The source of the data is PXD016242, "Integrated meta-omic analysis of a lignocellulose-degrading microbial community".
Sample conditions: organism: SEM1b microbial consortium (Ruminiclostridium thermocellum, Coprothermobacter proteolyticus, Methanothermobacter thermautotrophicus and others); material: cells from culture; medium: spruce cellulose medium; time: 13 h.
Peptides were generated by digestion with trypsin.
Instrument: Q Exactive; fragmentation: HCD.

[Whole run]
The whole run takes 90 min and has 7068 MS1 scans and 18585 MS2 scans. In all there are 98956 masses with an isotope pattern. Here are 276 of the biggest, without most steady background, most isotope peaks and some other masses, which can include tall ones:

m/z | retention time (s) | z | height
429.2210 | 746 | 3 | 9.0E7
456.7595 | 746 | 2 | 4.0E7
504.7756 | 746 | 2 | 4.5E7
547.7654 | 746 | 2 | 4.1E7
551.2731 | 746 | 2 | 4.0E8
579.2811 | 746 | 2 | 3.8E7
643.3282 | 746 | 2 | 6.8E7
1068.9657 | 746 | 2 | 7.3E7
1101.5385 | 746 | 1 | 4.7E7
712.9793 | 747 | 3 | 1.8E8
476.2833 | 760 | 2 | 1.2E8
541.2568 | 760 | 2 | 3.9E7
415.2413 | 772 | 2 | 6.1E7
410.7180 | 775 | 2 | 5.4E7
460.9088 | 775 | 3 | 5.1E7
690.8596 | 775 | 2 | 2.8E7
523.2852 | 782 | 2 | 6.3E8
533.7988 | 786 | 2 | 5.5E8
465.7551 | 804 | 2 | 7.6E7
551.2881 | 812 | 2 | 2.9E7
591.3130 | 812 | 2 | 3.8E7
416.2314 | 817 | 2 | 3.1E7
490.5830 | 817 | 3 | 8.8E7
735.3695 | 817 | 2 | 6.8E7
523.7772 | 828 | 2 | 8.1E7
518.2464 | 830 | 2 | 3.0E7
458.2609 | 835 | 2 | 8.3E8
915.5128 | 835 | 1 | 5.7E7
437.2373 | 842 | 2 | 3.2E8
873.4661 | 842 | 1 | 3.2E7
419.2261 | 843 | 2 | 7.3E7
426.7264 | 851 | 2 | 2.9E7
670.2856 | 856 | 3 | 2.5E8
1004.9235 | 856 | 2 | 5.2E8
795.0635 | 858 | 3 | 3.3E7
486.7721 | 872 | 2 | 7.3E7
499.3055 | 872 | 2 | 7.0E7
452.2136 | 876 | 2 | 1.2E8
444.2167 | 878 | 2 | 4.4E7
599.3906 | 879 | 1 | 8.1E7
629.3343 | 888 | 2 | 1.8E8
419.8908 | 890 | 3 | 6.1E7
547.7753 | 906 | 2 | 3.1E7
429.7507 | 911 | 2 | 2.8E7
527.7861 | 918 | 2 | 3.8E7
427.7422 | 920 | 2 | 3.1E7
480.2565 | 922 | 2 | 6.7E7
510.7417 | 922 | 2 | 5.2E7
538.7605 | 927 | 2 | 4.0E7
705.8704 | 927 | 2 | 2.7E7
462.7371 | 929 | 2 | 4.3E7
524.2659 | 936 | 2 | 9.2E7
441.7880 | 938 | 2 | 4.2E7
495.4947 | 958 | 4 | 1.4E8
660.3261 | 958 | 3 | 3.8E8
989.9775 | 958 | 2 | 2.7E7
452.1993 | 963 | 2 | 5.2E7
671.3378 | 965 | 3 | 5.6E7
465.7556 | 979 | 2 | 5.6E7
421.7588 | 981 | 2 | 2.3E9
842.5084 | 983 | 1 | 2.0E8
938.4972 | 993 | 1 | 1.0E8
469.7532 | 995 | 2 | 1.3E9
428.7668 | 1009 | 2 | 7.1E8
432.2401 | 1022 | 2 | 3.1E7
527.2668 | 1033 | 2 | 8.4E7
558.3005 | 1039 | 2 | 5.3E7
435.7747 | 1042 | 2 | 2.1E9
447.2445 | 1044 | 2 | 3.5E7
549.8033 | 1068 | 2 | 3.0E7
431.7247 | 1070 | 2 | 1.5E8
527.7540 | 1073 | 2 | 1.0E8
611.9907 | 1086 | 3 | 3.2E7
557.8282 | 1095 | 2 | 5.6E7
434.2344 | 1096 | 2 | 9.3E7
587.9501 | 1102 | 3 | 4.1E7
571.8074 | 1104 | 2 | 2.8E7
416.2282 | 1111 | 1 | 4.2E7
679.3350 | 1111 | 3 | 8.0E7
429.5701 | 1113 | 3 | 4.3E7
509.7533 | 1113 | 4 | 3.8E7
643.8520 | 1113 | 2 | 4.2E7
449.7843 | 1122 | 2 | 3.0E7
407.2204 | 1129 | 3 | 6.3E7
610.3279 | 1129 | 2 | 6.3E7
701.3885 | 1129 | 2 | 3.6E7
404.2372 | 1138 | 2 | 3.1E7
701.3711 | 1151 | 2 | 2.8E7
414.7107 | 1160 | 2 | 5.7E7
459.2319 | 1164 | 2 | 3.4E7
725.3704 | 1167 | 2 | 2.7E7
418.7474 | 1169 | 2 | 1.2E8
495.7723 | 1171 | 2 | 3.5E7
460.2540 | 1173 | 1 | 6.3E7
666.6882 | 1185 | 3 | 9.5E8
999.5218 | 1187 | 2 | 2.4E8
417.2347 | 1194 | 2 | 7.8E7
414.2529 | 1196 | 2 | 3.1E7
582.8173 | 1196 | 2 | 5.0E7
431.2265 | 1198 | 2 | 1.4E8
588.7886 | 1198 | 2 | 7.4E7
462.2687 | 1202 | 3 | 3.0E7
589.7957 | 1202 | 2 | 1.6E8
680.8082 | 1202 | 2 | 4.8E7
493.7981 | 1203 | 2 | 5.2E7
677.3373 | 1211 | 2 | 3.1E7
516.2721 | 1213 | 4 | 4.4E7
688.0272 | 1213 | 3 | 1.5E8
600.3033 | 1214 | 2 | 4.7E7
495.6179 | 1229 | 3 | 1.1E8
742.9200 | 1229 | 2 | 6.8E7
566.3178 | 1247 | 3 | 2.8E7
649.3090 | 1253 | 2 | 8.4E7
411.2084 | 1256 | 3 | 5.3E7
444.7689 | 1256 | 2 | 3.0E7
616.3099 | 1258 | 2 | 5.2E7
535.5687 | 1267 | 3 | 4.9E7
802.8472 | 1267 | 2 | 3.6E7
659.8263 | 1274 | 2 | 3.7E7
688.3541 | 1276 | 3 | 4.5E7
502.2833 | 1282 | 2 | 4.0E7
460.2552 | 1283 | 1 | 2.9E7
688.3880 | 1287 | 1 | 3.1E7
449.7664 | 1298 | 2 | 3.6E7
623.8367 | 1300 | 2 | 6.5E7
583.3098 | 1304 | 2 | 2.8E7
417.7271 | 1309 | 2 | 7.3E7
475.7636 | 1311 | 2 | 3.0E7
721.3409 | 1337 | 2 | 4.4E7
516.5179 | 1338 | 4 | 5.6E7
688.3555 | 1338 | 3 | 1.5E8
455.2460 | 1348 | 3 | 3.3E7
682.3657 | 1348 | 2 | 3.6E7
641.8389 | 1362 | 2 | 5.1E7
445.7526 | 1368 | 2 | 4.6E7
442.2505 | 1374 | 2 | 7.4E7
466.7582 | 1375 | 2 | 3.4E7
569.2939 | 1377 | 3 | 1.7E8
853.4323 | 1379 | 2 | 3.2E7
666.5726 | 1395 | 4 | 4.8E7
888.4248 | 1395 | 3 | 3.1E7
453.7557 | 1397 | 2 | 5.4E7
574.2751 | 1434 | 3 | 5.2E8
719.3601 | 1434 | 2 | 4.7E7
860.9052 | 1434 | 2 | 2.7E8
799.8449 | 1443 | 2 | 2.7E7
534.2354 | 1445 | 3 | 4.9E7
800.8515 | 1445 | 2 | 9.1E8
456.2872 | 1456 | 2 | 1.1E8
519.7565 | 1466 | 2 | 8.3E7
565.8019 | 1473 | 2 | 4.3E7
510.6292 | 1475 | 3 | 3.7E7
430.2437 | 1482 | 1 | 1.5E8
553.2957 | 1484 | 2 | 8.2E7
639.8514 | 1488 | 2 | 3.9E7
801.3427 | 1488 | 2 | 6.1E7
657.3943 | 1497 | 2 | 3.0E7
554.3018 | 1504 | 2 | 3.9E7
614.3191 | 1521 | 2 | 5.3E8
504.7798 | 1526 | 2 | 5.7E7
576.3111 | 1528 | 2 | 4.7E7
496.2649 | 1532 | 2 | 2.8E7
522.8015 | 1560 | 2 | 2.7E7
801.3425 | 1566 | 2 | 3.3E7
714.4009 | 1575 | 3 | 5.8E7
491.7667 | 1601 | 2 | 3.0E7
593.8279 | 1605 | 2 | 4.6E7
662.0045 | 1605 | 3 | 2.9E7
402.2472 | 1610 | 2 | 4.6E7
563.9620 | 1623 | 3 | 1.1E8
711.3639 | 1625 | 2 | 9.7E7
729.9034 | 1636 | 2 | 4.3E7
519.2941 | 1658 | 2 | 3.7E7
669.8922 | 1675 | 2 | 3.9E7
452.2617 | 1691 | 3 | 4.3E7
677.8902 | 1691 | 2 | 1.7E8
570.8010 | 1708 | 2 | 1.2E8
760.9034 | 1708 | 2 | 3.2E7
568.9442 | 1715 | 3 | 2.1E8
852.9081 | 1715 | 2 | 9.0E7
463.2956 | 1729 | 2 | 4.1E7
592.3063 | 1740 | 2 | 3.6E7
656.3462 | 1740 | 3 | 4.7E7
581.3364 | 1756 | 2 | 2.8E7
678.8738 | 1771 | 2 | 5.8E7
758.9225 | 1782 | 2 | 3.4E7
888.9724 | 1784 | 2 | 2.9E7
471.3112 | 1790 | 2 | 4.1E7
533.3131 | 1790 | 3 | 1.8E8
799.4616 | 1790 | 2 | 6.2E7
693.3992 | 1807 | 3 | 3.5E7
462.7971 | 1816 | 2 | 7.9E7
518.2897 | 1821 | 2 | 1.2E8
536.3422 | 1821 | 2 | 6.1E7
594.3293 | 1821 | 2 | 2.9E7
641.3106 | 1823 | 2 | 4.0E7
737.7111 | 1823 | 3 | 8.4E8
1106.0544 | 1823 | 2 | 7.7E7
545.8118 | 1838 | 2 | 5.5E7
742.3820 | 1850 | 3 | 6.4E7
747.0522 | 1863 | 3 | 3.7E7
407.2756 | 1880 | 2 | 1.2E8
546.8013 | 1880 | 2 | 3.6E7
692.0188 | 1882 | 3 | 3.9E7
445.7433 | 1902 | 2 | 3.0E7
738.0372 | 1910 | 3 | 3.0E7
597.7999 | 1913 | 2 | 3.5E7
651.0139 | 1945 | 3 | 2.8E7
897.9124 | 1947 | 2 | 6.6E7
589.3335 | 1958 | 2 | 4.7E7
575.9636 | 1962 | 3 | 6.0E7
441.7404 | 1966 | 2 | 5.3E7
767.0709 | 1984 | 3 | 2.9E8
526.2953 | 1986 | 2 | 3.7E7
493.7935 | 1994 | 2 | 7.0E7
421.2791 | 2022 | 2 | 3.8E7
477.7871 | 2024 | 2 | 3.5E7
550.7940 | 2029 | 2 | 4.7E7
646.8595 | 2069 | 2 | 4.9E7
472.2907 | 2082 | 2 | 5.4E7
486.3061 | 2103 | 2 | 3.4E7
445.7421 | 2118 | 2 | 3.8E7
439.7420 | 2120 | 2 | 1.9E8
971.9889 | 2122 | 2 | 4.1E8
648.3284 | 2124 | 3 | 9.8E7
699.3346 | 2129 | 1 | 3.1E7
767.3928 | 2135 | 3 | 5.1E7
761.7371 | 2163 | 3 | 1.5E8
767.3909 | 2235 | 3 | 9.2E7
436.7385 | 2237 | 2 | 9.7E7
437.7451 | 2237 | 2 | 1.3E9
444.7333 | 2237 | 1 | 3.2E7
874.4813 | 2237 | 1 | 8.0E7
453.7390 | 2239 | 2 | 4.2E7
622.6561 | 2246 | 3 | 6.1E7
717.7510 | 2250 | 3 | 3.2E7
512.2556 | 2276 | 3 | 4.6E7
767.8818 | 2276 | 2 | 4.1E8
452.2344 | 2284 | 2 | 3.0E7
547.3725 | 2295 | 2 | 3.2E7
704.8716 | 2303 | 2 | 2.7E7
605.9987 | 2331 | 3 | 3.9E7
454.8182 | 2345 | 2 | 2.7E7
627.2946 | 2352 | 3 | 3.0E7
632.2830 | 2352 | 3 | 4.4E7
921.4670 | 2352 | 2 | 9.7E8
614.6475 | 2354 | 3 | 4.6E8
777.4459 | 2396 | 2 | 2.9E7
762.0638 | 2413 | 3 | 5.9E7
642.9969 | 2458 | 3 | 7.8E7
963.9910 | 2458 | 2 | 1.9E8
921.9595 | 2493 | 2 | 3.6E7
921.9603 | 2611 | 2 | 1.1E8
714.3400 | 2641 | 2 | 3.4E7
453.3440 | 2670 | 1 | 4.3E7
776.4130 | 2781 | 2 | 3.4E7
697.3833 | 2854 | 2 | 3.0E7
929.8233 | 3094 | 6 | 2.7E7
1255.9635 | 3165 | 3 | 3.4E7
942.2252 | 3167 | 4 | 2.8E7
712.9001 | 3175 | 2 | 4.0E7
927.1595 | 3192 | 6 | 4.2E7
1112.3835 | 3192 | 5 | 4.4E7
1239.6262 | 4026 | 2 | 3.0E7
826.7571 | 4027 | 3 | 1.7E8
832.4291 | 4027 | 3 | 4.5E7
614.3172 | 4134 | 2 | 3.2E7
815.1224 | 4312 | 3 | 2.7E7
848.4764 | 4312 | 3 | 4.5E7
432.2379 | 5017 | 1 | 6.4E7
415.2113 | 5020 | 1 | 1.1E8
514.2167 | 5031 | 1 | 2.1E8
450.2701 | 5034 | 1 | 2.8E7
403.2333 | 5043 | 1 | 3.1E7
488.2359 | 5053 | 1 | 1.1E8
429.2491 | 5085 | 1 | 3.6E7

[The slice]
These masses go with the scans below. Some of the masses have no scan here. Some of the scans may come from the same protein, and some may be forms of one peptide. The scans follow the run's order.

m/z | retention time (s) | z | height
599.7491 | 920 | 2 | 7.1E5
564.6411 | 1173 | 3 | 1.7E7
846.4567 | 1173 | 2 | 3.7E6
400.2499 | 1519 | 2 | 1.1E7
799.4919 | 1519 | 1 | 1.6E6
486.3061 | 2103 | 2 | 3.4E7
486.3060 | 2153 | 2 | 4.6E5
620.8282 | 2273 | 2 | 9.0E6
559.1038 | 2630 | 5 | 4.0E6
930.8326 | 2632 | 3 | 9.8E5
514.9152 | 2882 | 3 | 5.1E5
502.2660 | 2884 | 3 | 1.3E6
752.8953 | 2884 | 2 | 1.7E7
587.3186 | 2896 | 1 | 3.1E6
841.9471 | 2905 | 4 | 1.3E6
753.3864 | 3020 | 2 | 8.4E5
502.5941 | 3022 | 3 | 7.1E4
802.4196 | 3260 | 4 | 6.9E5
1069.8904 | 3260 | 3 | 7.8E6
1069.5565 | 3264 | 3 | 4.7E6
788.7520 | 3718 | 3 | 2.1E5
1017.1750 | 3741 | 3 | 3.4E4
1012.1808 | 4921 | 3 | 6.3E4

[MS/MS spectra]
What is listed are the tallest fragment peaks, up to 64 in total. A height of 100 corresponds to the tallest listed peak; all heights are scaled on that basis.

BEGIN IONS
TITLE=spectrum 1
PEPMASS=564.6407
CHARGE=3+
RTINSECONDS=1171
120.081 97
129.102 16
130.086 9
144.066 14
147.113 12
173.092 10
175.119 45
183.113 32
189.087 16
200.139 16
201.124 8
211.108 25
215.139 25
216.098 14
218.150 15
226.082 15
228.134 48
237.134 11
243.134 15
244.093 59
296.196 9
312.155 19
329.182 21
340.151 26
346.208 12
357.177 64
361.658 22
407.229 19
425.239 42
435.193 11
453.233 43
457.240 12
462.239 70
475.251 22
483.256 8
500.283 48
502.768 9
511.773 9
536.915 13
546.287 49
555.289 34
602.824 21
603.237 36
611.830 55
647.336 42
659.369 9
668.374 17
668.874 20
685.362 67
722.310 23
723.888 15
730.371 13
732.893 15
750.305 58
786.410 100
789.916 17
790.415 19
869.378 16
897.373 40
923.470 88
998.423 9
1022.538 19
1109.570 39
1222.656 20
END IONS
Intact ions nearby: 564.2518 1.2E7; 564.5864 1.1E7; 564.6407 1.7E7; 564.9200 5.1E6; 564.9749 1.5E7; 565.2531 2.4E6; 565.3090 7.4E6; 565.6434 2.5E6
Peaks accounted for: y1+ 175.12, y4+ 500.28, y6+ 685.36, y7+ 786.41, y8+ 923.47, y8++ 462.24, y9+ 1022.54, y9++ 511.77, y10+ 1109.57, y10++ 555.29, y11+ 1222.66, y11++ 611.83, y12++ 668.37, y13++ 732.89, y14++ 789.92, b2+ 228.13, b3+ 357.18, y4-NH3+ 483.26, y9-H2O++ 502.77, y10-H2O++ 546.29, y11-H2O++ 602.82, y12-H2O++ 659.37, y13-H2O++ 723.89, b2-NH3+ 211.11, b3-NH3+ 340.15, b4-NH3+ 453.23, a2+ 200.14, a3+ 329.18, LS-H2O internal 183.11, LS internal 201.12, EI-CO internal 215.14, NE-CO internal 216.10, NE-H2O internal 226.08, VH internal 237.13, EI internal 243.13, NE internal 244.09, y12++ M+1 668.87, y14++ M+1 790.42
Interpretation: INEILSVHTGQPIDR (0.99)

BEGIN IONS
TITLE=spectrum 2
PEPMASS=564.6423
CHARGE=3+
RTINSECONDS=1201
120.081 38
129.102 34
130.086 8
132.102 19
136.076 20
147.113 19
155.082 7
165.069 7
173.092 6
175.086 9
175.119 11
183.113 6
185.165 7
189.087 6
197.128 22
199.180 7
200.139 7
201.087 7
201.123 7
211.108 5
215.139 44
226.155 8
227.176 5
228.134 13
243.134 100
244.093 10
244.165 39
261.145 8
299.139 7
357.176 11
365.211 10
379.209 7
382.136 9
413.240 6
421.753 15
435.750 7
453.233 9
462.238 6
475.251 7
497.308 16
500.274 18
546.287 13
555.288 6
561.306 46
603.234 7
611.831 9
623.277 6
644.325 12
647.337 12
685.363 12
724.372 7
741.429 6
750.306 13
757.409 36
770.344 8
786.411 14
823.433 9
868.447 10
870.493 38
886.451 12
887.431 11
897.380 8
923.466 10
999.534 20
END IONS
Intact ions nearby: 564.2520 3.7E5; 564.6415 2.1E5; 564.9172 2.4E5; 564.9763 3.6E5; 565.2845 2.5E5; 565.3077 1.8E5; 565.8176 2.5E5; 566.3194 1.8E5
The same precursor as scan 1. Shared peaks include that scan's b3+, y1+, y6+, y7+, y8+, y8++, y10++ and y11++.
Peaks accounted for: y1+ 175.12, y6+ 685.36, y7+ 786.41, y8+ 923.47, y8++ 462.24, y10++ 555.29, y11++ 611.83, b2+ 228.13, b3+ 357.18, y10-H2O++ 546.29, b2-NH3+ 211.11, b4-NH3+ 453.23, a2+ 200.14
Interpretation: INEILSVHTGQPIDR (0.99)

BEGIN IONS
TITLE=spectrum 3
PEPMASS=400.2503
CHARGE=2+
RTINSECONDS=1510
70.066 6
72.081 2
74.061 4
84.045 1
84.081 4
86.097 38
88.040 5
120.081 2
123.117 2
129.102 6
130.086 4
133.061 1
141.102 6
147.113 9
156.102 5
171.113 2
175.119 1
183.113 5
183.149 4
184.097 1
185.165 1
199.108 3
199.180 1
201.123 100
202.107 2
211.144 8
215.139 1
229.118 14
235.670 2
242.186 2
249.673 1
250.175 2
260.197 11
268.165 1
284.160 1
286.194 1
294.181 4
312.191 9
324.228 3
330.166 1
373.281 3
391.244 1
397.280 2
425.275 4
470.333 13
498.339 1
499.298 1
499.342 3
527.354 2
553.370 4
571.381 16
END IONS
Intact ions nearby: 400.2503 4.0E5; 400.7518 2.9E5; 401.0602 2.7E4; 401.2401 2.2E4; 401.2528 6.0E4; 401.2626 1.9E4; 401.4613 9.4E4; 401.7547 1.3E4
Peaks accounted for: y1+ 147.11, y2+ 260.20, y3+ 373.28, y4+ 470.33, y4++ 235.67, y5+ 571.38, y5++ 286.19, b2+ 229.12, b3+ 330.17, y1-H2O+ 129.10, y1-NH3+ 130.09, y2-H2O+ 242.19, y5-H2O+ 553.37, a1+ 88.04, a2+ 201.12, p-H2O++ 391.24, TP-CO internal 171.11, PL-CO internal 183.15, TP internal 199.11, PL internal 211.14, IT internal 215.14, ITP-H2O internal 294.18, ITP internal 312.19, PLL internal 324.23, ITPL internal 425.28, P immonium 70.07, T immonium 74.06, K-NH3 immonium 84.08, L/I immonium 86.10
Interpretation: DITPLLK (0.95)

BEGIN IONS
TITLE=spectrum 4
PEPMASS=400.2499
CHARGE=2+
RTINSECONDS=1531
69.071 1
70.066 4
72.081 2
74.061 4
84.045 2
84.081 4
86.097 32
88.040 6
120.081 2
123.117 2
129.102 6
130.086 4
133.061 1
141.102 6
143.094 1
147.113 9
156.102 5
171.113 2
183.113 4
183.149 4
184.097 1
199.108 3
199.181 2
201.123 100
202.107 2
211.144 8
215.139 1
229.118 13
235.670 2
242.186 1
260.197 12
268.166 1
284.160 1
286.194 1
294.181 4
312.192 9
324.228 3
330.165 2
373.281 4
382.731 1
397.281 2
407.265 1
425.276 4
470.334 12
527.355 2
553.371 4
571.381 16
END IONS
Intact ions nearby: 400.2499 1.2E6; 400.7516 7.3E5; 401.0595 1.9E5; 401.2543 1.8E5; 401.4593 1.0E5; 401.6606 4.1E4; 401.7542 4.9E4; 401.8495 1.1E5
The same precursor as scan 3 and at about the same time. Recurring here: scan 3's b3+, y1+, y2+, y3+, y4+, y4++, y5+ and y5++.
Peaks accounted for: y1+ 147.11, y2+ 260.20, y3+ 373.28, y4+ 470.33, y4++ 235.67, y5+ 571.38, y5++ 286.19, b2+ 229.12, b3+ 330.17, y1-H2O+ 129.10, y1-NH3+ 130.09, y2-H2O+ 242.19, y5-H2O+ 553.37, a1+ 88.04, a2+ 201.12, TP-CO internal 171.11, PL-CO internal 183.15, TP internal 199.11, PL internal 211.14, IT internal 215.14, ITP-H2O internal 294.18, ITP internal 312.19, PLL internal 324.23, ITPL internal 425.28, P immonium 70.07, T immonium 74.06, K-NH3 immonium 84.08, L/I immonium 86.10
Interpretation: DITPLLK (0.95)

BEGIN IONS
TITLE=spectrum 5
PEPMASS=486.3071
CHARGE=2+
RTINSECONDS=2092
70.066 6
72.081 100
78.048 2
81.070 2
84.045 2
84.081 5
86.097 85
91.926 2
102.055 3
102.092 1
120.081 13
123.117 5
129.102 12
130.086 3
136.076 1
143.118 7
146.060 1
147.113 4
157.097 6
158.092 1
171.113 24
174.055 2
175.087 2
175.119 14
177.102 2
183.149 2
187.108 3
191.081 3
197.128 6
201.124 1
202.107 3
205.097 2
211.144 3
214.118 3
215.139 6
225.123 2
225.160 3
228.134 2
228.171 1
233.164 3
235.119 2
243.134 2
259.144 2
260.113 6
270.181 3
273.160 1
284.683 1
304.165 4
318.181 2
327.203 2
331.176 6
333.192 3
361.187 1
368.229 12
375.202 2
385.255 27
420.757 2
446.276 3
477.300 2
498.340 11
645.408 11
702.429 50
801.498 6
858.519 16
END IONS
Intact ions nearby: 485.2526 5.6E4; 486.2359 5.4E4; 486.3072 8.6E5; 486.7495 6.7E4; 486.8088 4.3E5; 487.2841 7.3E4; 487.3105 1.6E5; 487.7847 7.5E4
Peaks accounted for: y1+ 175.12, y3+ 385.26, y4+ 498.34, y5+ 645.41, y6+ 702.43, y7+ 801.50, y8+ 858.52, b2+ 171.11, b3+ 270.18, b4+ 327.20, y1-NH3+ 158.09, y3-NH3+ 368.23, a2+ 143.12, p-H2O++ 477.30, GV-CO internal 129.10, GV internal 157.10, GF-CO internal 177.10, IP-CO internal 183.15, GF internal 205.10, IP internal 211.14, GVG internal 214.12, VGF internal 304.17, GFI internal 318.18, GVGF internal 361.19, P immonium 70.07, V immonium 72.08, L/I immonium 86.10, F immonium 120.08
Interpretation: LGVGFIPIR (0.99)

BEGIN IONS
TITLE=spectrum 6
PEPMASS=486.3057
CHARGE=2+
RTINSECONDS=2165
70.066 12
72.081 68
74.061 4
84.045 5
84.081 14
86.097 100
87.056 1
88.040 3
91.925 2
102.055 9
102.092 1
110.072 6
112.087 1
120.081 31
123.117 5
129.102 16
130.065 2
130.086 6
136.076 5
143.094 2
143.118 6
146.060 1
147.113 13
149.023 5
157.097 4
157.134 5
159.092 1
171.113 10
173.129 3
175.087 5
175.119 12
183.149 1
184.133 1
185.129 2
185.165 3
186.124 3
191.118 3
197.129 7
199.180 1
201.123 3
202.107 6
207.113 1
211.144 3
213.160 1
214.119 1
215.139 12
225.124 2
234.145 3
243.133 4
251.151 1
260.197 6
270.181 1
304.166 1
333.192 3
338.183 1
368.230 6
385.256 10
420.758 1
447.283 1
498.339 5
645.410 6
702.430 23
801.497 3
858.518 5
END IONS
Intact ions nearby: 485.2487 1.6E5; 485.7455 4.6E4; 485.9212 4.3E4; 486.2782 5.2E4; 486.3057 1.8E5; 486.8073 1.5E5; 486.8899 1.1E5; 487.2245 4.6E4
The same precursor as scan 5. Shared peaks include scan 5's b3+, y1+, y3+, y4+, y5+, y6+, y7+ and y8+.
Peaks accounted for: y1+ 175.12, y3+ 385.26, y4+ 498.34, y5+ 645.41, y6+ 702.43, y7+ 801.50, y8+ 858.52, b2+ 171.11, b3+ 270.18, y3-NH3+ 368.23, a2+ 143.12, GV-CO internal 129.10, GV internal 157.10, IP-CO internal 183.15, IP internal 211.14, GVG internal 214.12, VGF internal 304.17, P immonium 70.07, V immonium 72.08, L/I immonium 86.10, R-NH3 immonium 112.09, F immonium 120.08
Interpretation: LGVGFIPIR (0.99)

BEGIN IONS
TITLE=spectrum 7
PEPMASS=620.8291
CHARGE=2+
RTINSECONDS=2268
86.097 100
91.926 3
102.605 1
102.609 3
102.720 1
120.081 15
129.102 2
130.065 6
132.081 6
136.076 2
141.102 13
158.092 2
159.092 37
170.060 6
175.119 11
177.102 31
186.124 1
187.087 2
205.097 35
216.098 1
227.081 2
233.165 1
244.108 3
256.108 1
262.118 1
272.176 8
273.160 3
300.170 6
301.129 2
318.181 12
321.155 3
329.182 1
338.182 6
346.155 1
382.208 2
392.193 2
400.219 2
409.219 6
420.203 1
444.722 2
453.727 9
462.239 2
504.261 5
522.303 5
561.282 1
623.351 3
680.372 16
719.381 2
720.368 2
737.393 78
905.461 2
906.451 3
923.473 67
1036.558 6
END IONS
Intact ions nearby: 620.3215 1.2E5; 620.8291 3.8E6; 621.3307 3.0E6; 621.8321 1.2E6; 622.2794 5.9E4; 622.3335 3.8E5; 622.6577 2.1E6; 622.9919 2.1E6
Peaks accounted for: y1+ 175.12, y2+ 338.18, y3+ 409.22, y4+ 522.30, y5+ 623.35, y6+ 680.37, y7+ 737.39, y8+ 923.47, y8++ 462.24, y9+ 1036.56, b2+ 205.10, b3+ 318.18, b4+ 504.26, b5+ 561.28, y1-NH3+ 158.09, y2-NH3+ 321.16, y3-NH3+ 392.19, y7-H2O+ 719.38, y7-NH3+ 720.37, y8-H2O+ 905.46, y8-NH3+ 906.45, y8-NH3++ 453.73, b2-H2O+ 187.09, b3-H2O+ 300.17, a2+ 177.10, GGT internal 216.10, WG internal 244.11, WGG internal 301.13, GGTL internal 329.18, L/I immonium 86.10, F immonium 120.08, Y immonium 136.08, W immonium 159.09
Interpretation: GFIWGGTLAYR (0.99)

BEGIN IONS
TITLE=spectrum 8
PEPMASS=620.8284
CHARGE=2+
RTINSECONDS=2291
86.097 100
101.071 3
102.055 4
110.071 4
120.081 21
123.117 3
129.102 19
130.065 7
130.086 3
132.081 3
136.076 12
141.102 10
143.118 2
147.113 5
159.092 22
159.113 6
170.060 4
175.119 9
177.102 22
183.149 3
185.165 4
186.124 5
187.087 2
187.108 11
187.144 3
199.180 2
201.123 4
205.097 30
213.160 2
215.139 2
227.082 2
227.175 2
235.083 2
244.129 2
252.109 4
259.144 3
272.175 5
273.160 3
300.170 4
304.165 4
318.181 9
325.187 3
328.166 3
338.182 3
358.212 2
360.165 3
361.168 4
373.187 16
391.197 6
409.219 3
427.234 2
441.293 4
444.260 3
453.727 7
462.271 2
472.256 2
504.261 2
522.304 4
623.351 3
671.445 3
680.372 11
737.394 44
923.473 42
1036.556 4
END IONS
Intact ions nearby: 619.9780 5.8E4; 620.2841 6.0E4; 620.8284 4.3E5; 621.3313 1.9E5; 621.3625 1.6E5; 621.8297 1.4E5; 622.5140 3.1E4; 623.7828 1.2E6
Same precursor as scan 7 and at about the same time. Shared peaks include scan 7's y2+, y3+, y4+, y5+, y6+, y7+, y8+ and y9+.
Peaks accounted for: y1+ 175.12, y2+ 338.18, y3+ 409.22, y4+ 522.30, y5+ 623.35, y6+ 680.37, y7+ 737.39, y8+ 923.47, y9+ 1036.56, b2+ 205.10, b3+ 318.18, b4+ 504.26, y8-NH3++ 453.73, b2-H2O+ 187.09, b3-H2O+ 300.17, a2+ 177.10, TL-CO internal 187.14, TL internal 215.14, L/I immonium 86.10, F immonium 120.08, Y immonium 136.08, W immonium 159.09
Interpretation: GFIWGGTLAYR (0.99)

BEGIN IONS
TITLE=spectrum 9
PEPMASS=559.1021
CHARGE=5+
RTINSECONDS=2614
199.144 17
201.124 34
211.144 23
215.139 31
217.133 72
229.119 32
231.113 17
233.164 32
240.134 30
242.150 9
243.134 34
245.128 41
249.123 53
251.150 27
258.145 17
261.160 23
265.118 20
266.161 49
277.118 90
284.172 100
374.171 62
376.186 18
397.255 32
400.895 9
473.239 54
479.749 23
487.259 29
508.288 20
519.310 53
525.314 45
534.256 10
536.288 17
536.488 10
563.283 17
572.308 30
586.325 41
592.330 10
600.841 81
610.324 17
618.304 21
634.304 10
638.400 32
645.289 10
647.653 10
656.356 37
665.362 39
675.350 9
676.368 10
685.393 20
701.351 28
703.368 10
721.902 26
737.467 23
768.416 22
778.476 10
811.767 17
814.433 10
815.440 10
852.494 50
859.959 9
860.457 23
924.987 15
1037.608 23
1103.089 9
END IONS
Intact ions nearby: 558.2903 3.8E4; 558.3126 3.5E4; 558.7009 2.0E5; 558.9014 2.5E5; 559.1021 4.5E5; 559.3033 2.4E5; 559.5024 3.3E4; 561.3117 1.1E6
Peaks accounted for: y2+ 284.17, y3+ 397.26, y4+ 525.31, y5+ 638.40, y6+ 737.47, y7+ 852.49, y9+ 1037.61, y9++ 519.31, y10++ 600.84, y10+++ 400.90, y11++ 665.36, y12++ 721.90, y14++ 859.96, y19+++ 768.42, y21+++ 860.46, b2+ 211.14, b4+ 487.26, b5+ 586.33, b6+ 685.39, b7+ 814.43, b9++ 536.29, y2-H2O+ 266.16, y4-NH3+ 508.29, y10-NH3++ 592.33, y11-H2O++ 656.36, VV internal 199.14, EV-CO internal 201.12, EL-CO internal 215.14, PF-CO internal 217.13, EV internal 229.12, EK-H2O internal 240.13, LQ internal 242.15, EL internal 243.13, PF internal 245.13, FE-CO internal 249.12, IH internal 251.15, EK internal 258.15, FE internal 277.12, PFE internal 374.17, FEV internal 376.19, PFEV internal 473.24, EKEF internal 534.26, PFEVV internal 572.31, PFEVVE internal 701.35, b7+ M+1 815.44
Interpretation: LPFEVVEKEFELEYGKDVLQIHK at M+2 (0.99)

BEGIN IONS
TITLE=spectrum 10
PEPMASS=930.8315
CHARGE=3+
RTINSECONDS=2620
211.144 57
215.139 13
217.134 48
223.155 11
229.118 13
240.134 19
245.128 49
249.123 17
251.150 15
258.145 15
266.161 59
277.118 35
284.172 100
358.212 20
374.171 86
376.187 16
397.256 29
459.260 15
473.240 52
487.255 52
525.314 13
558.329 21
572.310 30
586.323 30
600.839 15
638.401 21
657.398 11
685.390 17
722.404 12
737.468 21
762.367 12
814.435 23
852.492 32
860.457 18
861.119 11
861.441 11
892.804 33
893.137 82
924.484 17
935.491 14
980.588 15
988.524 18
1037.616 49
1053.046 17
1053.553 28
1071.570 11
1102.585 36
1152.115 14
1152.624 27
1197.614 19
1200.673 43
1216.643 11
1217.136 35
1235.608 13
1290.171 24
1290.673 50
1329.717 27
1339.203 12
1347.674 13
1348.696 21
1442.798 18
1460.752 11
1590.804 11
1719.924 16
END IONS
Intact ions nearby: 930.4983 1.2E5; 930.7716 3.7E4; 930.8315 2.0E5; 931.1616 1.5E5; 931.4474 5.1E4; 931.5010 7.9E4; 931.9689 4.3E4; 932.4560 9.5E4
Peaks accounted for: y2+ 284.17, y3+ 397.26, y4+ 525.31, y5+ 638.40, y6+ 737.47, y7+ 852.49, y8+ 980.59, y9+ 1037.62, y10+ 1200.67, y10++ 600.84, y11+ 1329.72, y12+ 1442.80, y15++ 924.48, y16++ 988.52, y17++ 1053.05, y18++ 1102.59, y19++ 1152.12, y20++ 1216.64, y21++ 1290.17, y21+++ 860.46, y22+++ 892.80, b2+ 211.14, b3+ 358.21, b4+ 487.26, b5+ 586.32, b6+ 685.39, b7+ 814.44, b9+ 1071.57, b11+ 1347.67, b12+ 1460.75, y2-H2O+ 266.16, b9-H2O+ 1053.55, a4+ 459.26, a5+ 558.33, a6+ 657.40, PF-CO internal 217.13, IH-CO internal 223.16, EV internal 229.12, EK-H2O internal 240.13, PF internal 245.13, FE-CO internal 249.12, IH internal 251.15, EK internal 258.15, FE internal 277.12, PFE internal 374.17, FEV internal 376.19, PFEV internal 473.24, PFEVV internal 572.31, y22+++ M+1 893.14, y19++ M+1 1152.62, y20++ M+1 1217.14, y21++ M+1 1290.67
Interpretation: LPFEVVEKEFELEYGKDVLQIHK at M+1 (0.99)

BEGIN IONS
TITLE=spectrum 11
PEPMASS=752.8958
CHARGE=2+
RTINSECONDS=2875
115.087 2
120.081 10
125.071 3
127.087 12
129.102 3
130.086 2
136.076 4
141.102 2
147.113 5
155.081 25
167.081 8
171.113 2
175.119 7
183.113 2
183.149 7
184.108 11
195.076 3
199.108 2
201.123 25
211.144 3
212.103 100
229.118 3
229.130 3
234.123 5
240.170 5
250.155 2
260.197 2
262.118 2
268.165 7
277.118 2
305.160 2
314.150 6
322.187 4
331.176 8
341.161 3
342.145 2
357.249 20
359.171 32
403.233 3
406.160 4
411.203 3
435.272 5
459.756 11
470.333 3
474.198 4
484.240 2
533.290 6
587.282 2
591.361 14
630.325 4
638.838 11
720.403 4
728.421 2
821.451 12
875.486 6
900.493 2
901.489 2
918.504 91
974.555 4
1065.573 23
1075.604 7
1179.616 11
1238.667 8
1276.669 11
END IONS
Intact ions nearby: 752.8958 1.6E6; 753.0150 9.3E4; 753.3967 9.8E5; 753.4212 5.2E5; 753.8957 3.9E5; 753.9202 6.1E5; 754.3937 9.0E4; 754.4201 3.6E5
Peaks accounted for: y1+ 175.12, y2+ 322.19, y3+ 435.27, y5+ 591.36, y6+ 720.40, y7+ 821.45, y8+ 918.50, y8++ 459.76, y9+ 1065.57, y9++ 533.29, y10+ 1179.62, y11+ 1276.67, y11++ 638.84, b2+ 229.12, b5+ 587.28, y2-NH3+ 305.16, y8-H2O+ 900.49, y11-NH3++ 630.33, a2+ 201.12, PT-CO internal 171.11, IP-CO internal 183.15, PN-CO internal 184.11, PT internal 199.11, IP internal 211.14, PN internal 212.10, NF-CO internal 234.12, NF internal 262.12, PNF internal 359.17, PTEGV internal 484.24, F immonium 120.08, y8-H2O+ M+1 901.49
Interpretation: DIPNFPTEGVIFR (0.99)

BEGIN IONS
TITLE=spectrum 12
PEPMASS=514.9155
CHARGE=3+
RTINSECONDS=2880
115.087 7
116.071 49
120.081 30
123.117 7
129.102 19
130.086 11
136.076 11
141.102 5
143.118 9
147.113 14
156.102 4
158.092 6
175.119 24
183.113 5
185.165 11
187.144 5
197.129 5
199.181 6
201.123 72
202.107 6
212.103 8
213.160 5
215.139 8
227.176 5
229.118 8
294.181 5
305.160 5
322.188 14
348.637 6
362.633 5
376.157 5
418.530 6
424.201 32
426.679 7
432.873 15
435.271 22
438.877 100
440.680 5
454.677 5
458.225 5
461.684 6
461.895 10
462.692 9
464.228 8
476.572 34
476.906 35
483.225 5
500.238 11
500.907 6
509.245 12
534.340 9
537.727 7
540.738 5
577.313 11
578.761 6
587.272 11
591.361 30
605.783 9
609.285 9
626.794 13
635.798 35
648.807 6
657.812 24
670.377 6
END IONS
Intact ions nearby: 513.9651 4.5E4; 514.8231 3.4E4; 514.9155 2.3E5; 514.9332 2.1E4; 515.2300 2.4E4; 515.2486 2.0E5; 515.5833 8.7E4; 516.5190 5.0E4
Against scan 11, this peptide measures about 37.95 Da heavier. Recurring here: that scan's b2+, y1+, y2+, y3+ and y5+. Shifted by that mass, divided by the ion's charge: that scan's y11++ to 657.81.
Peaks accounted for: y1+ 175.12, y2+ 322.19, y3+ 435.27, y4+ 534.34, y5+ 591.36, y10++ 609.29, y11++ 657.81, y11+++ 438.88, y12+++ 476.57, b2+ 229.12, y1-NH3+ 158.09, y2-NH3+ 305.16, y11-H2O++ 648.81, a2+ 201.12, F immonium 120.08, y12+++ M+1 476.91
Interpretation: DIPNFPTEGVIFR + a calcium ion in place of two protons (+37.947 Da) (site open) (0.90)

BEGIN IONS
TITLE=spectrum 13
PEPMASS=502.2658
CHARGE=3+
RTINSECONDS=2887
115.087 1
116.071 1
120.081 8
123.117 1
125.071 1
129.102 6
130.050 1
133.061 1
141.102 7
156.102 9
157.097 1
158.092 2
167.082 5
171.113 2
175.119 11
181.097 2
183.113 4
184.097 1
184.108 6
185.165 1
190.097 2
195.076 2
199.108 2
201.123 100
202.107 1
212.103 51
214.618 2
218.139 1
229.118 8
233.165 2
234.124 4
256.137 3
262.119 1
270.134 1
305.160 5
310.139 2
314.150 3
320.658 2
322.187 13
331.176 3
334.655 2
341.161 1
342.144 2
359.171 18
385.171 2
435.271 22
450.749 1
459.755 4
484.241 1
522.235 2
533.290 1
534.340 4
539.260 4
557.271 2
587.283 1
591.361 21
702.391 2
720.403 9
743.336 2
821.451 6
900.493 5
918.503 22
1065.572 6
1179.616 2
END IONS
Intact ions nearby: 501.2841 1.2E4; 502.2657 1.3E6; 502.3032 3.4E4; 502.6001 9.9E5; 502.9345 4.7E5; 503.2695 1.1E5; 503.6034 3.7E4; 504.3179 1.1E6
Same neutral mass as scan 11, in a different charge state and at about the same time. Recurring here: scan 11's y5+, y6+, y7+, y8+, y8++, y9+, y9++ and y10+.
Peaks accounted for: y1+ 175.12, y2+ 322.19, y3+ 435.27, y3++ 218.14, y4+ 534.34, y5+ 591.36, y6+ 720.40, y7+ 821.45, y8+ 918.50, y8++ 459.76, y9+ 1065.57, y9++ 533.29, y10+ 1179.62, b2+ 229.12, b5+ 587.28, y1-NH3+ 158.09, y2-NH3+ 305.16, y6-H2O+ 702.39, y8-H2O+ 900.49, y8-H2O++ 450.75, a2+ 201.12, GV-CO internal 129.10, GV internal 157.10, PT-CO internal 171.11, PT-H2O internal 181.10, PN-CO internal 184.11, PT internal 199.11, PN internal 212.10, NF-CO internal 234.12, NF internal 262.12, PNF internal 359.17, PTEG internal 385.17, PTEGV internal 484.24, PNFPT internal 557.27, F immonium 120.08
Interpretation: DIPNFPTEGVIFR (0.99)

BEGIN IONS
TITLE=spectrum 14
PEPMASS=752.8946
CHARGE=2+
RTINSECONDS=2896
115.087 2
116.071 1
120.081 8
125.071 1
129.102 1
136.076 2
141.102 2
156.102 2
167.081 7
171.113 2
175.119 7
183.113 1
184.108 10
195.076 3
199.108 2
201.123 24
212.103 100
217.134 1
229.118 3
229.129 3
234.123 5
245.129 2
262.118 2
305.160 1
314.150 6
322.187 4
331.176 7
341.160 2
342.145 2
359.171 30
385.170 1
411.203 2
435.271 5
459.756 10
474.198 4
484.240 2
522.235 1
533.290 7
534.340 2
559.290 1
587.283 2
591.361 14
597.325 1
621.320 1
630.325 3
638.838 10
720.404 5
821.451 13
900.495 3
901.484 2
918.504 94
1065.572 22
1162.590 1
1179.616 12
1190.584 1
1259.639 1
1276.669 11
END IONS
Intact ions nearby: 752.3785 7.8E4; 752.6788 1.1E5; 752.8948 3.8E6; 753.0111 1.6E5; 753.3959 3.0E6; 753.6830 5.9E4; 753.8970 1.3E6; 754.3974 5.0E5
Same neutral mass as scan 13, in a different charge state and at about the same time. Recurring here: scan 13's y5+, y6+, y7+, y8+, y8++, y9+, y9++ and y10+.
Peaks accounted for: y1+ 175.12, y2+ 322.19, y3+ 435.27, y4+ 534.34, y5+ 591.36, y6+ 720.40, y7+ 821.45, y8+ 918.50, y8++ 459.76, y9+ 1065.57, y9++ 533.29, y10+ 1179.62, y11+ 1276.67, y11++ 638.84, b2+ 229.12, b5+ 587.28, y2-NH3+ 305.16, y8-H2O+ 900.50, y8-NH3+ 901.48, y10-NH3+ 1162.59, y11-NH3+ 1259.64, y11-NH3++ 630.33, a2+ 201.12, a5+ 559.29, PT-CO internal 171.11, PN-CO internal 184.11, PT internal 199.11, PN internal 212.10, FP-CO internal 217.13, NF-CO internal 234.12, FP internal 245.13, NF internal 262.12, PNF internal 359.17, PTEG internal 385.17, PTEGV internal 484.24, PTEGVI internal 597.33, F immonium 120.08
Interpretation: DIPNFPTEGVIFR (0.99)

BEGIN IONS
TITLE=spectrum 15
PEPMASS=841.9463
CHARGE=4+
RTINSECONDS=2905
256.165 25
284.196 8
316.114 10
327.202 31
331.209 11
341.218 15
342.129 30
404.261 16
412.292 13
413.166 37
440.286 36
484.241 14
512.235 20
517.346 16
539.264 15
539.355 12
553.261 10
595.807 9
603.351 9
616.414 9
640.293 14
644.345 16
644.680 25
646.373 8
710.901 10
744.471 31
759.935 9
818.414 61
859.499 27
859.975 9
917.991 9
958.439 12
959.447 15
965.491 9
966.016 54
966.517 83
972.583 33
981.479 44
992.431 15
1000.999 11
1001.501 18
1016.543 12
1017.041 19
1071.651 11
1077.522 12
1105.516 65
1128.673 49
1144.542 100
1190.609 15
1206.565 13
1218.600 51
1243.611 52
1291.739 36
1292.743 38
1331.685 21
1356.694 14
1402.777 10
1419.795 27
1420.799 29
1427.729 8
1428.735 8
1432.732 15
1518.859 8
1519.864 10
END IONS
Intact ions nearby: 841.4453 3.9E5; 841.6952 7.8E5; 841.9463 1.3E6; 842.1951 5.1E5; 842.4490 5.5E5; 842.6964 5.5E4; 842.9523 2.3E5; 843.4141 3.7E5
Peaks accounted for: y3+ 404.26, y4+ 517.35, y5+ 616.41, y6+ 744.47, y7+ 859.50, y8+ 972.58, y9+ 1071.65, y10+ 1128.67, y11+ 1291.74, y11++ 646.37, y12+ 1419.80, y13+ 1518.86, y13++ 759.94, y15++ 859.98, y17++ 966.02, y17+++ 644.35, y18++ 1016.54, b8+ 958.44, b9+ 1105.52, b9++ 553.26, b10+ 1218.60, b11+ 1331.69, b12+ 1432.73, y12-NH3+ 1402.78, a9+ 1077.52, a10+ 1190.61, DEA internal 316.11, QVI internal 341.22, PDE internal 342.13, PDEA internal 413.17, PDEAV internal 512.24, PDEAVQ internal 640.29, y17+++ M+1 644.68, b8+ M+1 959.45, y17++ M+1 966.52, y18++ M+1 1017.04, y11+ M+1 1292.74, y12+ M+1 1420.80, y13+ M+1 1519.86
Interpretation: ILQ[Deamidated]DTDRDFILTPDEAVQYGVIDQVITKR at M+2 (0.90)

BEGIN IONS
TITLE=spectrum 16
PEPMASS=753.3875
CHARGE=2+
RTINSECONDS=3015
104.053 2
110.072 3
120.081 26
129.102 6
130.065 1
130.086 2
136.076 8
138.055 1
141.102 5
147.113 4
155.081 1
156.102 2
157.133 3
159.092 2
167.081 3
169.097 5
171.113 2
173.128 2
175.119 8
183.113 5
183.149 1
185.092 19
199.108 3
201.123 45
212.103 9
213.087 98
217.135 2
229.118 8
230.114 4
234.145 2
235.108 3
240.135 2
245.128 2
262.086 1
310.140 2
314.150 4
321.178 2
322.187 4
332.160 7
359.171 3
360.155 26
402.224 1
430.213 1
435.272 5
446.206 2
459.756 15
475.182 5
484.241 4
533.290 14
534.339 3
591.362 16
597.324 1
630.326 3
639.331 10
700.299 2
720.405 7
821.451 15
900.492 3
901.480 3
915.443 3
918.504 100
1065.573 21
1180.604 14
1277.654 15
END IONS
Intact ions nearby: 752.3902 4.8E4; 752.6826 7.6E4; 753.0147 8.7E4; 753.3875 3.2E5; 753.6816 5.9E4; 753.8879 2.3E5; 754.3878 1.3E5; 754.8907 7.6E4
Against scan 11, the neutral mass is about 0.98 Da heavier. Recurring here: scan 11's y3+, y5+, y6+, y7+, y8+, y8++, y9+ and y9++. Shifted by that mass, divided by the ion's charge: scan 11's y10+ to 1180.60, y11+ to 1277.65, y11++ to 639.33.
Peaks accounted for: y1+ 175.12, y2+ 322.19, y3+ 435.27, y4+ 534.34, y5+ 591.36, y6+ 720.41, y7+ 821.45, y8+ 918.50, y8++ 459.76, y9+ 1065.57, y9++ 533.29, y10+ 1180.60, y11+ 1277.65, y11++ 639.33, b2+ 229.12, y7-H2O++ 402.22, y8-H2O+ 900.49, y8-NH3+ 901.48, y11-H2O++ 630.33, a2+ 201.12, PT-CO internal 171.11, PN[Deamidated]-CO internal 185.09, PT internal 199.11, PN[Deamidated] internal 213.09, FP-CO internal 217.14, FP internal 245.13, PN[Deamidated]F internal 360.16, PTEGV internal 484.24, PTEGVI internal 597.32, F immonium 120.08
Interpretation: DIPN[Deamidated]FPTEGVIFR (0.99)

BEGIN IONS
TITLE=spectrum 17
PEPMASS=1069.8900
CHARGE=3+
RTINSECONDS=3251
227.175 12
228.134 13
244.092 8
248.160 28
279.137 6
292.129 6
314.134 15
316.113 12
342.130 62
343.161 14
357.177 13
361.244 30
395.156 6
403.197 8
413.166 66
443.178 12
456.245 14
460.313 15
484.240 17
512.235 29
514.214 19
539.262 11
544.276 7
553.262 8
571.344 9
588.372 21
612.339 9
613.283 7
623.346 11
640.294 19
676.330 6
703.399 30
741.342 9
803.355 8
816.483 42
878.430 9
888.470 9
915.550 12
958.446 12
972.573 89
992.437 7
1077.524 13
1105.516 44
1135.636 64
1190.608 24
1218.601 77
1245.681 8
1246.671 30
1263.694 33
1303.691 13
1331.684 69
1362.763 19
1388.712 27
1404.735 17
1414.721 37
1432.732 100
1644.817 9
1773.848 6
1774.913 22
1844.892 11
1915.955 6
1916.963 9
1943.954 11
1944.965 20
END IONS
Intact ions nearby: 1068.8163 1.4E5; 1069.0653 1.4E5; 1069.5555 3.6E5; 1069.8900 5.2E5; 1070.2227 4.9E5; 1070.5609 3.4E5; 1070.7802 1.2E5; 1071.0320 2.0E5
Peaks accounted for: y2+ 248.16, y3+ 361.24, y4+ 460.31, y5+ 588.37, y6+ 703.40, y7+ 816.48, y8+ 915.55, y9+ 972.57, y10+ 1135.64, y11+ 1263.69, y12+ 1362.76, y16+ 1774.91, b2+ 227.18, b8+ 958.45, b9+ 1105.52, b9++ 553.26, b10+ 1218.60, b11+ 1331.68, b12+ 1432.73, b14+ 1644.82, b15+ 1773.85, b16+ 1844.89, b17+ 1943.95, y5-NH3+ 571.34, y11-H2O+ 1245.68, y11-NH3+ 1246.67, y11-H2O++ 623.35, b12-H2O+ 1414.72, b15-H2O++ 878.43, a9+ 1077.52, a10+ 1190.61, a11+ 1303.69, a12+ 1404.74, a17+ 1915.96, VQ internal 228.13, DQ internal 244.09, QY internal 292.13, TPD internal 314.13, DEA internal 316.11, PDE internal 342.13, DQV internal 343.16, IDQ internal 357.18, PDEA internal 413.17, TPDE internal 443.18, VIDQ internal 456.25, PDEAV internal 512.24, PDEAVQ internal 640.29, a17+ M+1 1916.96, b17+ M+1 1944.97
Interpretation: ILQ[Deamidated]DTDRDFILTPDEAVQYGVIDQVITK at M+1 (0.90)

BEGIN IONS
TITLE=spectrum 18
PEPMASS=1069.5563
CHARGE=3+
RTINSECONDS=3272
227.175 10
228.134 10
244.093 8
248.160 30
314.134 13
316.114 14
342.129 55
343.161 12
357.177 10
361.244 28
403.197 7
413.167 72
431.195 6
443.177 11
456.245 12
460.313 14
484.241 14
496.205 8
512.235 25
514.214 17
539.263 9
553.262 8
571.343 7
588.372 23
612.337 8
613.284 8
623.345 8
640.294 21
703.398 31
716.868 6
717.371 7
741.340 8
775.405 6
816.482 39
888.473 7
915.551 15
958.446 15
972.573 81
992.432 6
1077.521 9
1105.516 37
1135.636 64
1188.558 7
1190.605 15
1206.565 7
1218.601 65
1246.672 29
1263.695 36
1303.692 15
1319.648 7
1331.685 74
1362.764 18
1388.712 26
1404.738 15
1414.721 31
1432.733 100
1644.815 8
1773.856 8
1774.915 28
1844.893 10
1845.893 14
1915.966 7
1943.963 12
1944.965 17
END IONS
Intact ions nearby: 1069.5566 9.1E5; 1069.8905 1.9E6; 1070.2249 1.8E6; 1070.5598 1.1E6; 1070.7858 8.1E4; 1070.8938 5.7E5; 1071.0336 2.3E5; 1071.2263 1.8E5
Peaks accounted for: y2+ 248.16, y3+ 361.24, y4+ 460.31, y5+ 588.37, y6+ 703.40, y7+ 816.48, y8+ 915.55, y9+ 972.57, y10+ 1135.64, y11+ 1263.70, y12+ 1362.76, y16+ 1774.92, b2+ 227.18, b8+ 958.45, b9+ 1105.52, b9++ 553.26, b10+ 1218.60, b11+ 1331.69, b12+ 1432.73, b12++ 716.87, b14+ 1644.82, b15+ 1773.86, b16+ 1844.89, b17+ 1943.96, y5-NH3+ 571.34, y11-NH3+ 1246.67, y11-H2O++ 623.35, b12-H2O+ 1414.72, a9+ 1077.52, a10+ 1190.61, a11+ 1303.69, a12+ 1404.74, a17+ 1915.97, VQ internal 228.13, DQ internal 244.09, TPD internal 314.13, DEA internal 316.11, PDE internal 342.13, DQV internal 343.16, IDQ internal 357.18, PDEA internal 413.17, TPDE internal 443.18, VIDQ internal 456.25, PDEAV internal 512.24, PDEAVQ internal 640.29, b12++ M+1 717.37, b16+ M+1 1845.89, b17+ M+1 1944.97
Interpretation: ILQ[Deamidated]DTDRDFILTPDEAVQYGVIDQVITK (0.90)

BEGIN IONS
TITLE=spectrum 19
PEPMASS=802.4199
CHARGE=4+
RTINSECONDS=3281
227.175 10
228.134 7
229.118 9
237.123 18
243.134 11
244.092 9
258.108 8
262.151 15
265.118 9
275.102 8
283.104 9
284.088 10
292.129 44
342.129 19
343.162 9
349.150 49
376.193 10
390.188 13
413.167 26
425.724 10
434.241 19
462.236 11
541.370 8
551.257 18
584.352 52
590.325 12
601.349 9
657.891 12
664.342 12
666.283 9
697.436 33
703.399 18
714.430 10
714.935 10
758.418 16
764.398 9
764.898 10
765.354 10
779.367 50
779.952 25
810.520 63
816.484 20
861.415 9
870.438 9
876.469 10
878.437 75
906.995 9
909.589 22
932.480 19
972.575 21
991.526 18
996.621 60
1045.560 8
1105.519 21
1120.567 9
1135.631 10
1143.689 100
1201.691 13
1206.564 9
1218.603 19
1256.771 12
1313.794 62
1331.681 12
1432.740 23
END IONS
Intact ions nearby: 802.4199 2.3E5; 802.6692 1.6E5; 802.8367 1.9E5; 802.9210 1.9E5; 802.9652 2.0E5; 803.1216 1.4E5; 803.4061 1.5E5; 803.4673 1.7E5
Same neutral mass as scan 18, at another charge and at about the same time. Recurring here: that scan's b9+, b10+, b11+, b12+, y6+, y7+, y9+ and y10+.
Peaks accounted for: y6+ 703.40, y7+ 816.48, y9+ 972.58, y10+ 1135.63, b2+ 227.18, b9+ 1105.52, b10+ 1218.60, b11+ 1331.68, b12+ 1432.74
Interpretation: ILQ[Deamidated]DTDRDFILTPDEAVQYGVIDQVITK (0.80)

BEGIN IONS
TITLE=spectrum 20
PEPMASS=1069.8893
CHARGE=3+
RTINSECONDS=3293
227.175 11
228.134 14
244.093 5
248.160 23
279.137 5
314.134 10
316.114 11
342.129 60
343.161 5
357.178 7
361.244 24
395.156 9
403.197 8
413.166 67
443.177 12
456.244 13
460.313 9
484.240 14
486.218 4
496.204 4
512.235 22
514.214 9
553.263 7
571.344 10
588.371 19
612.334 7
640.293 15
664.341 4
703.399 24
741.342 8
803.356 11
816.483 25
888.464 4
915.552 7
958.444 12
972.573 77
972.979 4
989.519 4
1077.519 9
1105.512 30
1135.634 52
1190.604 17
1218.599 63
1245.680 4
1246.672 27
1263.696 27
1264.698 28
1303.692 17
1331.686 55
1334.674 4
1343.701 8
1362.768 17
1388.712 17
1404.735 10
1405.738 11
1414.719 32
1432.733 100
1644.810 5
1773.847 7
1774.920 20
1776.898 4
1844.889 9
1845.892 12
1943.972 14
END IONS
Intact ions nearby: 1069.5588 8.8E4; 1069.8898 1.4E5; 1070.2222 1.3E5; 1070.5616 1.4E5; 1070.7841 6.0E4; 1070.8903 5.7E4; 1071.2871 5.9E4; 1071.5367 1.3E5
Peaks accounted for: y2+ 248.16, y3+ 361.24, y4+ 460.31, y5+ 588.37, y6+ 703.40, y7+ 816.48, y8+ 915.55, y9+ 972.57, y10+ 1135.63, y11+ 1263.70, y12+ 1362.77, y16+ 1774.92, b2+ 227.18, b8+ 958.44, b9+ 1105.51, b9++ 553.26, b10+ 1218.60, b11+ 1331.69, b12+ 1432.73, b14+ 1644.81, b15+ 1773.85, b16+ 1844.89, b17+ 1943.97, y5-NH3+ 571.34, y11-H2O+ 1245.68, y11-NH3+ 1246.67, b12-H2O+ 1414.72, a9+ 1077.52, a10+ 1190.60, a11+ 1303.69, a12+ 1404.74, VQ internal 228.13, DQ internal 244.09, TPD internal 314.13, DEA internal 316.11, PDE internal 342.13, DQV internal 343.16, IDQ internal 357.18, PDEA internal 413.17, TPDE internal 443.18, VIDQ internal 456.24, PDEAV internal 512.24, PDEAVQ internal 640.29, y11+ M+1 1264.70, a12+ M+1 1405.74, b16+ M+1 1845.89
Interpretation: ILQ[Deamidated]DTDRDFILTPDEAVQYGVIDQVITK at M+1 (0.90)

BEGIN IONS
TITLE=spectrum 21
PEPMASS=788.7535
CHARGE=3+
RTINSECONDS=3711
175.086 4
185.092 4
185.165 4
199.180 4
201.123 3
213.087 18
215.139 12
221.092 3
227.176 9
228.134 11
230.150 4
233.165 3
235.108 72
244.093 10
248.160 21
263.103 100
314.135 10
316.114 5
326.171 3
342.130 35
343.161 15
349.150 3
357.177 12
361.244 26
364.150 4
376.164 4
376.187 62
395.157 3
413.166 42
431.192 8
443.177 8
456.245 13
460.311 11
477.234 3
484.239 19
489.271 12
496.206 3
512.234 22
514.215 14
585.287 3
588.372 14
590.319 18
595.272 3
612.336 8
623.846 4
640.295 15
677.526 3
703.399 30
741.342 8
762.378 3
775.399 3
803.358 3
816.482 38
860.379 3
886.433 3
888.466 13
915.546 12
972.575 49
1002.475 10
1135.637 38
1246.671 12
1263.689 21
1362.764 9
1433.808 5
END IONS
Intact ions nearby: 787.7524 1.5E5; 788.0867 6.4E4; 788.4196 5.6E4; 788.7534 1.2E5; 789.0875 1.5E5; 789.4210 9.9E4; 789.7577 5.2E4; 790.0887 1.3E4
Against scan 18, the neutral mass is about 842.41 Da lighter. Shared peaks include scan 18's y5+, y6+, y7+, y8+, y9+, y10+, y11+ and y12+. Shifted by that mass: scan 18's b9+ to 263.10 (b2+ here), b10+ to 376.19 (b3+ here), b11+ to 489.27 (b4+ here), b12+ to 590.32 (b5+ here), b16+ to 1002.48 (b9+ here).
Peaks accounted for: y2+ 248.16, y3+ 361.24, y4+ 460.31, y5+ 588.37, y6+ 703.40, y7+ 816.48, y8+ 915.55, y9+ 972.58, y10+ 1135.64, y11+ 1263.69, y12+ 1362.76, y13+ 1433.81, b2+ 263.10, b3+ 376.19, b4+ 489.27, b5+ 590.32, b9+ 1002.48, y2-H2O+ 230.15, y11-NH3+ 1246.67, a2+ 235.11, PD-CO internal 185.09, IL-CO internal 199.18, PD internal 213.09, LT internal 215.14, YG internal 221.09, IL internal 227.18, VQ internal 228.13, DQ internal 244.09, TPD internal 314.14, DEA internal 316.11, PDE internal 342.13, DQV internal 343.16, QYG internal 349.15, IDQ internal 357.18, PDEA internal 413.17, TPDE internal 443.18, VIDQ internal 456.25, PDEAV internal 512.23, PDEAVQ internal 640.30
Interpretation: DFILTPDEAVQYGVIDQVITK (0.99)

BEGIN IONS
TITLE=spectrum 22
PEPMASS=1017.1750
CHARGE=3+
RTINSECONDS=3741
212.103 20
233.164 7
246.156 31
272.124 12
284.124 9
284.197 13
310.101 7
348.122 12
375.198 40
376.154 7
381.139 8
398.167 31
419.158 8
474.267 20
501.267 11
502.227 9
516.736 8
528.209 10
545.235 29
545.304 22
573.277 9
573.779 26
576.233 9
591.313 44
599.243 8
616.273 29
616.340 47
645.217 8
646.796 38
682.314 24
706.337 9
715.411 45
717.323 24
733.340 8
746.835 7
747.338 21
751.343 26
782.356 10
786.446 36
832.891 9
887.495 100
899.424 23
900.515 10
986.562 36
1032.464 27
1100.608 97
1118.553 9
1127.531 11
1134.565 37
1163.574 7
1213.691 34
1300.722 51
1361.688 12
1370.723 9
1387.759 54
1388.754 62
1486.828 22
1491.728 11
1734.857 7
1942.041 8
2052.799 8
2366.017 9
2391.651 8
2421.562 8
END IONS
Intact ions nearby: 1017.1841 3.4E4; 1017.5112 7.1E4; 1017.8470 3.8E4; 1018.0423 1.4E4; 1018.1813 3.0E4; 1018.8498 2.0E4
Peaks accounted for: y2+ 246.16, y3+ 375.20, y4+ 474.27, y5+ 545.30, y6+ 616.34, y7+ 715.41, y8+ 786.45, y9+ 887.50, y10+ 986.56, y11+ 1100.61, y12+ 1213.69, y13+ 1300.72, y14+ 1387.76, y15+ 1486.83, b2+ 212.10, b4+ 398.17, b5+ 545.24, b6+ 616.27, b7+ 717.32, b10+ 1032.46, y14-NH3+ 1370.72, b3-NH3+ 310.10, b4-NH3+ 381.14, b5-NH3+ 528.21, b6-NH3+ 599.24, b9-H2O+ 899.42, b11-H2O+ 1127.53, AEA internal 272.12, PDA internal 284.12, M[Oxidation]AE internal 348.12, DLM[Oxidation] internal 376.15, M[Oxidation]AEA internal 419.16, PDAFA internal 502.23, y14+ M+1 1388.75
Interpretation: NPDAFATTVDLM[Oxidation]AEAVSSLNVTAVAAVEAR (0.99)
Looks chimeric with: GILFIENIGNLVC[Carbamidomethyl]PAEFK (2+, m/z 1017.54): b3+ 284.20, y5+ 591.31, y6+ 751.34, b8+ 900.52, y10+ 1134.57, y12+ 1361.69

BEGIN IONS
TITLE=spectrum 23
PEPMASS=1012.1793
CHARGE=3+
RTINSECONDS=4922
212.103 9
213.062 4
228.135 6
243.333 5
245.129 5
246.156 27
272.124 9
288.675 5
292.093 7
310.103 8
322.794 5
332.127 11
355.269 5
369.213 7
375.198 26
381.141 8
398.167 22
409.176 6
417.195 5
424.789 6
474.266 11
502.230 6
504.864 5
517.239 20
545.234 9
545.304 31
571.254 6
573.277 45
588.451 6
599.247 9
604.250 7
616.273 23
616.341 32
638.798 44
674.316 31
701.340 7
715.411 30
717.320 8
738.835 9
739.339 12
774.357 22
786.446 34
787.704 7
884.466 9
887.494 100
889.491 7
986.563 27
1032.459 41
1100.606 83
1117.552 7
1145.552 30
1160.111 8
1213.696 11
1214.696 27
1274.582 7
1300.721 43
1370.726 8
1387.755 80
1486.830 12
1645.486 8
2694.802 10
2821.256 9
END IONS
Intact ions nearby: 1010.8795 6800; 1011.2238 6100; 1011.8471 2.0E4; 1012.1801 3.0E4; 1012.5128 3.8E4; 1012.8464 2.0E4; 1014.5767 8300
Peaks accounted for: y2+ 246.16, y3+ 375.20, y4+ 474.27, y5+ 545.30, y6+ 616.34, y7+ 715.41, y8+ 786.45, y9+ 887.49, y10+ 986.56, y11+ 1100.61, y12+ 1213.70, y13+ 1300.72, y14+ 1387.76, y15+ 1486.83, b2+ 212.10, b4+ 398.17, b5+ 545.23, b6+ 616.27, b7+ 717.32, b10+ 1032.46, b11+ 1145.55, y14-NH3+ 1370.73, b3-NH3+ 310.10, b4-NH3+ 381.14, b6-NH3+ 599.25, a5+ 517.24, a11+ 1117.55, LN internal 228.14, AEA internal 272.12, MAE internal 332.13, TTVD internal 417.20, PDAFA internal 502.23, y12+ M+1 1214.70
Interpretation: NPDAFATTVDLMAEAVSSLNVTAVAAVEAR at M+1 (0.99)

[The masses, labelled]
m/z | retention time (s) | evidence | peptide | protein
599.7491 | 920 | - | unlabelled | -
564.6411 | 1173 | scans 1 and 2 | INEILSVHTGQPIDR | clpP
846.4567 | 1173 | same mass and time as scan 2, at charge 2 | INEILSVHTGQPIDR | clpP
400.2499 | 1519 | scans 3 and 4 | DITPLLK | apt
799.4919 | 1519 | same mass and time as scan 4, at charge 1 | DITPLLK | apt
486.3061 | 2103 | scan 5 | LGVGFIPIR | apt
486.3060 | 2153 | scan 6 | LGVGFIPIR | apt
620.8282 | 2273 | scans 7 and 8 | GFIWGGTLAYR | apt
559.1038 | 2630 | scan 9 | LPFEVVEKEFELEYGKDVLQIHK at M+2 | apt
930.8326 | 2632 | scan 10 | LPFEVVEKEFELEYGKDVLQIHK at M+1 | apt
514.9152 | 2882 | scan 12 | DIPNFPTEGVIFR + a calcium ion in place of two protons (+37.947 Da) (site open) | apt
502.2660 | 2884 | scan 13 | DIPNFPTEGVIFR | apt
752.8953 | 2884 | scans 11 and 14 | DIPNFPTEGVIFR | apt
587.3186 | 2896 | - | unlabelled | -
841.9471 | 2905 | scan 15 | ILQ[Deamidated]DTDRDFILTPDEAVQYGVIDQVITKR at M+2 | clpP
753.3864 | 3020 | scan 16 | DIPN[Deamidated]FPTEGVIFR | apt
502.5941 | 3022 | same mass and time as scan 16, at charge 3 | DIPN[Deamidated]FPTEGVIFR | apt
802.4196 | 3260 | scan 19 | ILQ[Deamidated]DTDRDFILTPDEAVQYGVIDQVITK (uncertain) | clpP, if the peptide is right
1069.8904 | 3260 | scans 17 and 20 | ILQ[Deamidated]DTDRDFILTPDEAVQYGVIDQVITK at M+1 | clpP
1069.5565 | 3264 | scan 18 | ILQ[Deamidated]DTDRDFILTPDEAVQYGVIDQVITK | clpP
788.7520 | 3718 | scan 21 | DFILTPDEAVQYGVIDQVITK | clpP
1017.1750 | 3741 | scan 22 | NPDAFATTVDLM[Oxidation]AEAVSSLNVTAVAAVEAR | apt
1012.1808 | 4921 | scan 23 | NPDAFATTVDLMAEAVSSLNVTAVAAVEAR at M+1 | apt

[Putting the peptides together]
- Scans 1, 2, 15, 17, 18, 20 and 21: 4 peptides of ATP-dependent Clp protease proteolytic subunit (clpP, B5Y8Q6, Coprothermobacter proteolyticus). These scans cover residues 151-194 of its 199 residues. Scan 19 may belong here too.
- Scans 3, 4, 5, 6, 7, 8, 9, 10, 11, 12, 13, 14, 16, 22 and 23: 6 peptides of Adenine phosphoribosyltransferase (apt, B5Y8Y0, Coprothermobacter proteolyticus). These scans cover residues 12-81 and 86-108 of its 175 residues.